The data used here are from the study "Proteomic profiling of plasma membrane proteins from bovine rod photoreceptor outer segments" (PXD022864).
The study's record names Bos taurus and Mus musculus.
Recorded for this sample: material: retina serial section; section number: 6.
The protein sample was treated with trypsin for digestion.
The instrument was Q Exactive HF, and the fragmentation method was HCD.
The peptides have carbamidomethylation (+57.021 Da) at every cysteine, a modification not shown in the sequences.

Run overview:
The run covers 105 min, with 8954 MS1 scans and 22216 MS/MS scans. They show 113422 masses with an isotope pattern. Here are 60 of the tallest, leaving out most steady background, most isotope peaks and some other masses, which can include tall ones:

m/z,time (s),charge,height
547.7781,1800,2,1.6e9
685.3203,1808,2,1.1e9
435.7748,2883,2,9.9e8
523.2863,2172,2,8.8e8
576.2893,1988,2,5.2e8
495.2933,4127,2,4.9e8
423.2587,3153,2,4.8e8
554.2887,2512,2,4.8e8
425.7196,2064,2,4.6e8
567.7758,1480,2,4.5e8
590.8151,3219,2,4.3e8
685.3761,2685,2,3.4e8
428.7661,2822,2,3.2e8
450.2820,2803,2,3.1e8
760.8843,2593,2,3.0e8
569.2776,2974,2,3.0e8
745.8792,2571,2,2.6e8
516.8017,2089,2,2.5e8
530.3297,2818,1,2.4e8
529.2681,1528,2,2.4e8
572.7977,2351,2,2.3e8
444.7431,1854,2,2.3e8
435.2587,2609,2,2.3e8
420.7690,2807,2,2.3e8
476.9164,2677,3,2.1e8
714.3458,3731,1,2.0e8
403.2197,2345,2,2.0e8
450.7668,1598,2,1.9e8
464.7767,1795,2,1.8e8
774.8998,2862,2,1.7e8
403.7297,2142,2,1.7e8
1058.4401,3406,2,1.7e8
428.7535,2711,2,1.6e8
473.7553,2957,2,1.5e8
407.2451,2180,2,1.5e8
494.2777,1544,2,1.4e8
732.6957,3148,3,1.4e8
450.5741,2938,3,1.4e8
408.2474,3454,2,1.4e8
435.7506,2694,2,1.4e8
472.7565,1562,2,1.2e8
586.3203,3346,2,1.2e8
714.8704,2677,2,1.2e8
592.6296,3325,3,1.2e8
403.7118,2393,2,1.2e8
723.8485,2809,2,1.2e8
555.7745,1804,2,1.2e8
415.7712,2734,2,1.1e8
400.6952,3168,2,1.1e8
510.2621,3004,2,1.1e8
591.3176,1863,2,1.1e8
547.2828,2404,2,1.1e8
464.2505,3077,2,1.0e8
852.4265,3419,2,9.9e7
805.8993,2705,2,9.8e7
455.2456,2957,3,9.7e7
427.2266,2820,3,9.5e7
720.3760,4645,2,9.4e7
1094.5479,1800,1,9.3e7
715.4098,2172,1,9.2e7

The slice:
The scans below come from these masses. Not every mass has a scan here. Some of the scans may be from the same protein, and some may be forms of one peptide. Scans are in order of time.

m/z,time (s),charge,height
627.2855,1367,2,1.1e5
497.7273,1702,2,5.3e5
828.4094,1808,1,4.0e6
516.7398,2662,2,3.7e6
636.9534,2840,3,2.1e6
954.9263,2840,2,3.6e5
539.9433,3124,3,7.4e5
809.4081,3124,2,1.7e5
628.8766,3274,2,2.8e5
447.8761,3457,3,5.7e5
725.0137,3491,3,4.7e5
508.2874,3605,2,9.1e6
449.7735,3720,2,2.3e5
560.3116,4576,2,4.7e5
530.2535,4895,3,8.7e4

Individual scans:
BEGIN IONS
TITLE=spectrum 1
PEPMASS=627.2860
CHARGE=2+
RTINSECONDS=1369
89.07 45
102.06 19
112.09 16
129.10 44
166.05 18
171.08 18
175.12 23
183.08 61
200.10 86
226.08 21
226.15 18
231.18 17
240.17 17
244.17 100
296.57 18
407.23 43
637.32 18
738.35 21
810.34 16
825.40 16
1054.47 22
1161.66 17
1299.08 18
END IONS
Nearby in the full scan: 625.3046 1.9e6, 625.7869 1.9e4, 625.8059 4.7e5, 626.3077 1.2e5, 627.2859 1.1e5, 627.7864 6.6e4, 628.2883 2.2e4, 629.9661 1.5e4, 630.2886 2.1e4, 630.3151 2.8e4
Sequence: AQNDSTTEYPK, probability 99%
Source protein: UDP-N-acetylglucosamine transferase subunit ALG14 (Alg14, Q9D081)
Marked peaks: y2 at 244.17, y3 at 407.23, y5 at 637.32, y7 at 825.40, y9 at 1054.47, b2 at 200.10, y1-H2O at 129.10, y2-H2O at 226.15, b2-NH3 at 183.08, imm. E at 102.06

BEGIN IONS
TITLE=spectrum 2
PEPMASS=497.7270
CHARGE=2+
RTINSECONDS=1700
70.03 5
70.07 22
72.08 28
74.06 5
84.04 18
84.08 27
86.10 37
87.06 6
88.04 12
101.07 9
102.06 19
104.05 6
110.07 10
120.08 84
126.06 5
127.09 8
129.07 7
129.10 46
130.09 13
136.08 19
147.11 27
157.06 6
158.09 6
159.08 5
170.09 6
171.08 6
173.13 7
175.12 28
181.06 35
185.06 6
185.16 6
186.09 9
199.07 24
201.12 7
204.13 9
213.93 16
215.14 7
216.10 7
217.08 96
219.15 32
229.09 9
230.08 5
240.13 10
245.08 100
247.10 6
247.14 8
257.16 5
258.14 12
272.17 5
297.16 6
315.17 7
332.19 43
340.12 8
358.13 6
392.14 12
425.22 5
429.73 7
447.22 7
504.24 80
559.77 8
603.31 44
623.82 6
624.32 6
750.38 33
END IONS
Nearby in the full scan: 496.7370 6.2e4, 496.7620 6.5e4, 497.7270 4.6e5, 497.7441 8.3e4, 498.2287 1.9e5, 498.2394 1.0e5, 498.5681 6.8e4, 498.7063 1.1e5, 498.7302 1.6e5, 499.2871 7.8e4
Sequence: DEFVGDGQK, probability 99%
Source protein: MAGUK p55 subfamily member 4 (Mpp4, Q6P7F1)
Marked peaks: y1 at 147.11, y3 at 332.19, y4 at 447.22, y5 at 504.24, y6 at 603.31, y7 at 750.38, b2 at 245.08, b3 at 392.14, y1-H2O at 129.10, y1-NH3 at 130.09, y2-H2O at 257.16, y2-NH3 at 258.14, y3-NH3 at 315.17, a1 at 88.04, a2 at 217.08, internal GQ-CO at 158.09, internal GQ at 186.09, internal FV-CO at 219.15, internal GDG at 230.08, internal FV at 247.14, internal GDGQ at 358.13, imm. V at 72.08, imm. E-H2O at 84.04, imm. K-NH3 at 84.08, imm. Q at 101.07, imm. E at 102.06, imm. F at 120.08

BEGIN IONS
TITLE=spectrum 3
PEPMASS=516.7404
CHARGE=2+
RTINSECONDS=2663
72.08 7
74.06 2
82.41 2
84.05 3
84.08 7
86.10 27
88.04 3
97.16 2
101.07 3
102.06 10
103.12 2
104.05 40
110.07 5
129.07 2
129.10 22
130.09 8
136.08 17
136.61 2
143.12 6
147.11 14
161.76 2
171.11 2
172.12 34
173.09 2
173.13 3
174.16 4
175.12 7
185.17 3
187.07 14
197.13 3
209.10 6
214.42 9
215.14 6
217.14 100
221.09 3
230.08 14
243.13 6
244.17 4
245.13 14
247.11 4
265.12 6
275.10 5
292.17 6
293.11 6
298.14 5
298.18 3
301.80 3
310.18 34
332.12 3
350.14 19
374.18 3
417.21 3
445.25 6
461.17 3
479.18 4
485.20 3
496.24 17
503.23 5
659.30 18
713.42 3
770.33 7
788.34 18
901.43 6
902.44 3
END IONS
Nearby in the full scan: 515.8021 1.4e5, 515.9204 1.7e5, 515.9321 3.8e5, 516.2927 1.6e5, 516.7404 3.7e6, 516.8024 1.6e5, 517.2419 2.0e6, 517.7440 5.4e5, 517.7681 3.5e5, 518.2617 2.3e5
Sequence: MLEYGEYK, probability 99%
Source protein: MAGUK p55 subfamily member 4 (Mpp4, Q6P7F1)
Marked peaks: y1 at 147.11, y2 at 310.18, y4 at 496.24, y5 at 659.30, y6 at 788.34, y7 at 901.43, b2 at 245.13, b3 at 374.18, y1-H2O at 129.10, y1-NH3 at 130.09, y2-H2O at 292.17, y6-H2O at 770.33, a2 at 217.14, internal GE at 187.07, internal LE-CO at 215.14, internal YG at 221.09, internal LE at 243.13, internal EY-CO at 265.12, internal EY-H2O at 275.10, internal EY at 293.11, internal EYG-H2O at 332.12, internal EYG at 350.14, internal EYGE at 479.18, imm. E-H2O at 84.05, imm. K-NH3 at 84.08, imm. L/I at 86.10, imm. E at 102.06, imm. M at 104.05, imm. Y at 136.08

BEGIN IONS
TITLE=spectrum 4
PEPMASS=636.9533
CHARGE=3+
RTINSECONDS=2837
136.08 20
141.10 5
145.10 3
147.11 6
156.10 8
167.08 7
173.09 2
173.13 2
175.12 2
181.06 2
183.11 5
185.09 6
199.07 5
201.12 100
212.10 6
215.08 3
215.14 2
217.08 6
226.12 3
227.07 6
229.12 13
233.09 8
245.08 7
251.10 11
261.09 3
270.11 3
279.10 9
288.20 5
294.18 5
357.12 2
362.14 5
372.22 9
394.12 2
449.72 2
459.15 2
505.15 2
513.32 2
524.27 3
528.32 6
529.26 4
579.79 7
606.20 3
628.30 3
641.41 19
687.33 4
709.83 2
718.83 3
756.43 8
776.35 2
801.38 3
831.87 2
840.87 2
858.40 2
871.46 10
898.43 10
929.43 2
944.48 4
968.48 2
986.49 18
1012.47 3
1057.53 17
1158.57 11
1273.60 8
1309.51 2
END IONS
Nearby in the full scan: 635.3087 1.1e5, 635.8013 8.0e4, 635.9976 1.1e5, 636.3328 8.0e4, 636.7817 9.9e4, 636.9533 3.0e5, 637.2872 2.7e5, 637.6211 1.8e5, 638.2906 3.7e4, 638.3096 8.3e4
Sequence: DIEDYDTADDDLRPQK, probability 99%
Source protein: Rhodopsin kinase GRK1 (Grk1, Q9WVL4)
Marked peaks: y1 at 147.11, y3 at 372.22, y4 at 528.32, y5 at 641.41, y6 at 756.43, y7 at 871.46, y8 at 986.49, y9 at 1057.53, y10 at 1158.57, y10++ at 579.79, y11 at 1273.60, y12++ at 718.83, y13++ at 776.35, y14++ at 840.87, b2 at 229.12, y8-H2O at 968.48, y11-H2O++ at 628.30, y12-H2O++ at 709.83, y14-H2O++ at 831.87, a2 at 201.12, internal TA-CO at 145.10, internal TA at 173.09, internal DT-H2O at 199.07, internal DT at 217.08, internal PQ at 226.12, internal ED-H2O at 227.07, internal ED at 245.08, internal DY-CO at 251.10, internal DY at 279.10, internal DYD at 394.12, imm. Y at 136.08

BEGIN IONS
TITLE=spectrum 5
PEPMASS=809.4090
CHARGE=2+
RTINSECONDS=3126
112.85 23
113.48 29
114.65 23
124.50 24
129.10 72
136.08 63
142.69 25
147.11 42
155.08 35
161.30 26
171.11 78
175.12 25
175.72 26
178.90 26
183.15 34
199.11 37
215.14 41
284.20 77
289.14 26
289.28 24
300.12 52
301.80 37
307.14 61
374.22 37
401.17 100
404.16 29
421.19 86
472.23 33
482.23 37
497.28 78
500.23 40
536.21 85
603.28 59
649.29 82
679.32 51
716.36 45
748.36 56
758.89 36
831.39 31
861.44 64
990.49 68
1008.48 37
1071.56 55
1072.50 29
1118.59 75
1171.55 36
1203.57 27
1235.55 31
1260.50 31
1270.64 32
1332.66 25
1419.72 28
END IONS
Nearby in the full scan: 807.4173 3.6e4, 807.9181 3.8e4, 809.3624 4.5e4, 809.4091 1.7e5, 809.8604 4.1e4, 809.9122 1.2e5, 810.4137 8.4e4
Sequence: TPSDVKELVLDNCK, probability 99%
Source protein: Acidic leucine-rich nuclear phosphoprotein 32 family member A (Anp32a, O35381)
Marked peaks: y1 at 147.11, y2 at 307.14, y3 at 421.19, y4 at 536.21, y5 at 649.29, y6 at 748.36, y7 at 861.44, y8 at 990.49, y9 at 1118.59, y11 at 1332.66, y12 at 1419.72, y13++ at 758.89, b2 at 199.11, b4 at 401.17, b5 at 500.23, y1-H2O at 129.10, y3-NH3 at 404.16, b5-H2O at 482.23, a2 at 171.11, internal PSD at 300.12

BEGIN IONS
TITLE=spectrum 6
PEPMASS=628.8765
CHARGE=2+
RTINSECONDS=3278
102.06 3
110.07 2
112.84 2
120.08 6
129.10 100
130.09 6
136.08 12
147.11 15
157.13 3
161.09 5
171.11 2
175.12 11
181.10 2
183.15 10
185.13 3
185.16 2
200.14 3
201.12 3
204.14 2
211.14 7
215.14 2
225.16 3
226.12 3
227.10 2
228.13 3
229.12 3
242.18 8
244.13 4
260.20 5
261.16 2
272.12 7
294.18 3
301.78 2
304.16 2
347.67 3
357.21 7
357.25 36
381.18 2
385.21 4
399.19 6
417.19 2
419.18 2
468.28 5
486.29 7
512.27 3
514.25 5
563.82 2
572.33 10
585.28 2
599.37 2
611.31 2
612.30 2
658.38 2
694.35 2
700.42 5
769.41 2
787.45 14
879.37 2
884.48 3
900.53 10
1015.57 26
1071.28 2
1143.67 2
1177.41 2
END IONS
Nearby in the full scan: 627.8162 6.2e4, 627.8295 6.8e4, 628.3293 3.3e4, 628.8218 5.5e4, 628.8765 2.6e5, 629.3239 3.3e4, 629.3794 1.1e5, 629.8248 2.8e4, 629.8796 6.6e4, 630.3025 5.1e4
Sequence: IKDLSTIEPLK, probability 70%; or LKDISTLEPLK, probability 30%
I/L variants: identical fragment masses.
Source protein: Acidic leucine-rich nuclear phosphoprotein 32 family member A (Anp32a, O35381) (or a close relative)
Marked peaks, assuming the first: y1 at 147.11, y2 at 260.20, y3 at 357.25, y4 at 486.29, y5 at 599.37, y6 at 700.42, y7 at 787.45, y8 at 900.53, y9 at 1015.57, y10 at 1143.67, y10++ at 572.33, b2 at 242.18, b3 at 357.21, b6 at 658.38, y1-H2O at 129.10, y1-NH3 at 130.09, y4-H2O at 468.28, y10-NH3++ at 563.82, b2-NH3 at 225.16, internal DLST at 417.19, imm. E at 102.06

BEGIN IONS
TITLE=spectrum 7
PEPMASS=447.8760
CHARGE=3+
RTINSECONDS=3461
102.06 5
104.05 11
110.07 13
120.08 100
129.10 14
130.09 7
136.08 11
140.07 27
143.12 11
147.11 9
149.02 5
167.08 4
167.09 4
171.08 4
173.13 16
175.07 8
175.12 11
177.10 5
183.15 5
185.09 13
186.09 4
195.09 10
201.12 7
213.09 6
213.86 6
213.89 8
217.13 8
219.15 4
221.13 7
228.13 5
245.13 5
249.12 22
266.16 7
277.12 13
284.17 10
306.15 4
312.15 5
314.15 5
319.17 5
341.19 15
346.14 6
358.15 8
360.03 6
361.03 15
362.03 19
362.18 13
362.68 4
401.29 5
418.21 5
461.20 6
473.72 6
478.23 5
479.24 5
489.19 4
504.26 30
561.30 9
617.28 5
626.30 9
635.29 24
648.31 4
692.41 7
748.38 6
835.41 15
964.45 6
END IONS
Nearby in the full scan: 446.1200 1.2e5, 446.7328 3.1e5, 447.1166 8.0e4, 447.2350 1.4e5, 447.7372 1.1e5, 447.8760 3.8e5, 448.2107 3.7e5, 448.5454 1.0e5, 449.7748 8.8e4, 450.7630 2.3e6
Sequence: ETFESLMYGHK, probability 99%
Source protein: MAGUK p55 subfamily member 4 (Mpp4, Q6P7F1)
Marked peaks: y1 at 147.11, y2 at 284.17, y3 at 341.19, y4 at 504.26, y5 at 635.29, y6 at 748.38, y7 at 835.41, y7++ at 418.21, y8 at 964.45, y1-H2O at 129.10, y1-NH3 at 130.09, y2-H2O at 266.16, y8-H2O++ at 473.72, b2-H2O at 213.09, b4-H2O at 489.19, a1 at 102.06, internal GH-CO at 167.09, internal SL-CO at 173.13, internal GH at 195.09, internal SL at 201.12, internal LM-CO at 217.13, internal TF-CO at 221.13, internal LM at 245.13, internal TF at 249.12, internal FE at 277.12, internal YGH at 358.15, imm. M at 104.05, imm. H at 110.07, imm. F at 120.08, imm. Y at 136.08

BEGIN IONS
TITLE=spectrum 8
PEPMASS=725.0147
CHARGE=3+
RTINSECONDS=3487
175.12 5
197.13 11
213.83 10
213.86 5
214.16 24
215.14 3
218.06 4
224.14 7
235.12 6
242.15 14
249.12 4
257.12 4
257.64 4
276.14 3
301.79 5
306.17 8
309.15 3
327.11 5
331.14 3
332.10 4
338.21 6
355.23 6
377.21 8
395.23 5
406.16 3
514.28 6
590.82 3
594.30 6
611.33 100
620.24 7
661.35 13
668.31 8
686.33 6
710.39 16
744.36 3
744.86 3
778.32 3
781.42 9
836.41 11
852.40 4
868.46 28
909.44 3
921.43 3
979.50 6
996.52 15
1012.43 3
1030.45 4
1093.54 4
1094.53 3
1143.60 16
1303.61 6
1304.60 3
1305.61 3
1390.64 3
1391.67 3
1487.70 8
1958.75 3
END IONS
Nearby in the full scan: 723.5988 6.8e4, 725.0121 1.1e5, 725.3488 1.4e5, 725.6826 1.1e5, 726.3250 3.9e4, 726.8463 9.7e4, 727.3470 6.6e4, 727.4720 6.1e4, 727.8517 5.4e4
Sequence: QLIGCNPSCFQSAVPHTTR, probability 99%
Source protein: MAGUK p55 subfamily member 4 (Mpp4, Q6P7F1)
Marked peaks: y1 at 175.12, y3 at 377.21, y4 at 514.28, y4++ at 257.64, y5 at 611.33, y5++ at 306.17, y6 at 710.39, y7 at 781.42, y8 at 868.46, y9 at 996.52, y10 at 1143.60, y11 at 1303.61, y12 at 1390.64, y13 at 1487.70, y13++ at 744.36, b2 at 242.15, b3 at 355.23, b6 at 686.33, b9 at 1030.45, y4-NH3++ at 249.12, y5-NH3 at 594.30, y9-NH3 at 979.50, b2-H2O at 224.14, b3-NH3 at 338.21, b4-NH3 at 395.23, b6-H2O at 668.31, b8-H2O at 852.40, b9-H2O at 1012.43, a2 at 214.16, internal VP at 197.13, internal GC at 218.06, internal PH at 235.12, internal FQ at 276.14, internal IGC at 331.14, internal GCN at 332.10, internal PSCFQ at 620.24, y13++ M+1 at 744.86

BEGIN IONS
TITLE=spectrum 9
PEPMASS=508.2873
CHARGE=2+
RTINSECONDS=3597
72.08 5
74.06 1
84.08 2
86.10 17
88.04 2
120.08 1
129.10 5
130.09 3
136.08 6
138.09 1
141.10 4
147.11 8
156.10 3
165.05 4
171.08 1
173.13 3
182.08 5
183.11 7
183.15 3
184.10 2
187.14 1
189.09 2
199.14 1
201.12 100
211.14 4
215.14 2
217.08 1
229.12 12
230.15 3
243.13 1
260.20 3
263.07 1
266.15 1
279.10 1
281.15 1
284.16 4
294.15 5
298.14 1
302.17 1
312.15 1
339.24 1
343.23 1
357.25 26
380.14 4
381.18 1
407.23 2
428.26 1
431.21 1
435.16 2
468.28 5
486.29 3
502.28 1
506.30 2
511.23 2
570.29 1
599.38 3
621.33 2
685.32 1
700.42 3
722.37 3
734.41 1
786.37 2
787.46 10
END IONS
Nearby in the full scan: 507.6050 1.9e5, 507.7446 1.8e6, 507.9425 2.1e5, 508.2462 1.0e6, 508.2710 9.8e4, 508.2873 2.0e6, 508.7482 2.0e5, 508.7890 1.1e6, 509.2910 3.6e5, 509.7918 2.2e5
Sequence: DLSTIEPLK, probability 70%; or DISTLEPLK, probability 30%
I/L variants: identical fragment masses.
Source protein: Acidic leucine-rich nuclear phosphoprotein 32 family member A (Anp32a, O35381) (or a close relative)
Marked peaks, assuming the first: y1 at 147.11, y2 at 260.20, y3 at 357.25, y4 at 486.29, y5 at 599.38, y6 at 700.42, y7 at 787.46, b2 at 229.12, y1-H2O at 129.10, y1-NH3 at 130.09, y3-H2O at 339.24, y4-H2O at 468.28, b3-H2O at 298.14, a1 at 88.04, a2 at 201.12, internal ST-H2O at 171.08, internal PL-CO at 183.15, internal TI-CO at 187.14, internal ST at 189.09, internal PL at 211.14, internal TI at 215.14, internal IE at 243.13, internal LST-H2O at 284.16, internal LST at 302.17, internal STIE at 431.21, imm. T at 74.06, imm. K-NH3 at 84.08, imm. L/I at 86.10

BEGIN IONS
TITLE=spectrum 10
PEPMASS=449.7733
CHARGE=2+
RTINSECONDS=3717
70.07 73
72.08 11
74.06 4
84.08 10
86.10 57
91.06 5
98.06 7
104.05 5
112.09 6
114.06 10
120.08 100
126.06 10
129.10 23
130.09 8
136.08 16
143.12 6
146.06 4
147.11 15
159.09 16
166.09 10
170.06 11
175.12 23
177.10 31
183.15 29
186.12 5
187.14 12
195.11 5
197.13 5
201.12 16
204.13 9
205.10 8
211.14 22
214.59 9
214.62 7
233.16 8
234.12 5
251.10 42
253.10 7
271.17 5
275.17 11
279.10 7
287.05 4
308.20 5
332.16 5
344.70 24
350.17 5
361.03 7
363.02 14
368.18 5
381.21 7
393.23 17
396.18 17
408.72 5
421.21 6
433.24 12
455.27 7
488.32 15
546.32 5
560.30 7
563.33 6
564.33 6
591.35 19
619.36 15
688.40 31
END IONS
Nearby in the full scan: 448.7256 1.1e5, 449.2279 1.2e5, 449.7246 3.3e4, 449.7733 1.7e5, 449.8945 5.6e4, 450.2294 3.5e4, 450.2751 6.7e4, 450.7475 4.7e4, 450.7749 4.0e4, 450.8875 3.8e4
Sequence: LPPPLFSK, probability 95%
Source protein: Phosphatidylinositol glycan anchor biosynthesis, class G (Pigg, D3Z3Y1)
Marked peaks: y1 at 147.11, y3 at 381.21, y5 at 591.35, y6 at 688.40, y6++ at 344.70, y7++ at 393.23, b2 at 211.14, b3 at 308.20, y1-H2O at 129.10, y1-NH3 at 130.09, a2 at 183.15, internal PP at 195.11, internal PPLF at 455.27, imm. P at 70.07, imm. K-NH3 at 84.08, imm. L/I at 86.10, imm. F at 120.08

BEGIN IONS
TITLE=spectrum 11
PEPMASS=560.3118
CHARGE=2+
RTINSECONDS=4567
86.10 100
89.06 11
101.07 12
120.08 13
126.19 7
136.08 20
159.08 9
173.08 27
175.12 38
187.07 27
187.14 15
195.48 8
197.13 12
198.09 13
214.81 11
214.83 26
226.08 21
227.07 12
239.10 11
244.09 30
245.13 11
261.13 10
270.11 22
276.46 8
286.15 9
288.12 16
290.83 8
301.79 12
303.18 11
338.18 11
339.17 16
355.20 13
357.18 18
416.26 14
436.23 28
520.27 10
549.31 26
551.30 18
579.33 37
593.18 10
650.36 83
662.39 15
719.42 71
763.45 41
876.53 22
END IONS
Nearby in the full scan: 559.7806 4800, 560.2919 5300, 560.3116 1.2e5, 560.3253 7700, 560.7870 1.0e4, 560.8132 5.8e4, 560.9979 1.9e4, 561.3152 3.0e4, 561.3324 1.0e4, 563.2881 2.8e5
Sequence: QDLLAYLQR, probability 99%
Source protein: Catenin alpha-1 (Ctnna1, P26231) (or a close relative)
Marked peaks: y1 at 175.12, y2 at 303.18, y3 at 416.26, y4 at 579.33, y5 at 650.36, y6 at 763.45, y7 at 876.53, b2 at 244.09, b3 at 357.18, y2-NH3 at 286.15, b2-H2O at 226.08, b2-NH3 at 227.07, b3-H2O at 339.17, a1 at 101.07, prec-H2O++ at 551.30, imm. L/I at 86.10, imm. Y at 136.08

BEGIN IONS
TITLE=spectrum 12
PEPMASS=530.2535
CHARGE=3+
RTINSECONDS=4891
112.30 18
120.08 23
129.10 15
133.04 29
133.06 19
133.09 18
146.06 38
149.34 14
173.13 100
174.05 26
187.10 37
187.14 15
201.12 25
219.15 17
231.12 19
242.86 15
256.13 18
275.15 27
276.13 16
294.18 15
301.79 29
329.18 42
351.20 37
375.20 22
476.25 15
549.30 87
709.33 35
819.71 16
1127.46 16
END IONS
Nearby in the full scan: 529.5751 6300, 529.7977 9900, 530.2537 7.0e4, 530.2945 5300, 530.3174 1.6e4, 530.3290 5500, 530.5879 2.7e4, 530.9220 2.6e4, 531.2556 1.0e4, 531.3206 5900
Sequence: unidentified

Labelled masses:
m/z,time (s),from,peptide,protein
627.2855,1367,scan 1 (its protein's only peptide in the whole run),AQNDSTTEYPK,Alg14 (rests on one peptide)
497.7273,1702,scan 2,DEFVGDGQK,Mpp4
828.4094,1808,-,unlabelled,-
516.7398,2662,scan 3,MLEYGEYK,Mpp4
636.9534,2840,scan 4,DIEDYDTADDDLRPQK,Grk1
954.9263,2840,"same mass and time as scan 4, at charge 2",DIEDYDTADDDLRPQK,Grk1
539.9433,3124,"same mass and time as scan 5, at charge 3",TPSDVKELVLDNCK,Anp32a
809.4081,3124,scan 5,TPSDVKELVLDNCK,Anp32a
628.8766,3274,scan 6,IKDLSTIEPLK (I or L uncertain),Anp32a (or a close relative)
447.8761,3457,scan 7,ETFESLMYGHK,Mpp4
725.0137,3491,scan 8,QLIGCNPSCFQSAVPHTTR,Mpp4
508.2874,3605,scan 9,DLSTIEPLK (I or L uncertain),Anp32a (or a close relative)
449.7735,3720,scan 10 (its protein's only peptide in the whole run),LPPPLFSK,Pigg (rests on one peptide)
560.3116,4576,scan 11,QDLLAYLQR,Ctnna1 (or a close relative)
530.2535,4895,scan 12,unlabelled,-

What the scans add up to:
- Scans 2, 3, 7 and 8: 4 peptides of MAGUK p55 subfamily member 4 (Mpp4, Q6P7F1). These scans cover residues 364-372, 445-463 and 481-499 of its 635 residues.
- Scans 5, 6 and 9: 3 peptides of Acidic leucine-rich nuclear phosphoprotein 32 family member A (Anp32a, O35381). These scans cover residues 15-28 and 100-110 of its 247 residues. 2 of the peptides could also come from a close relative.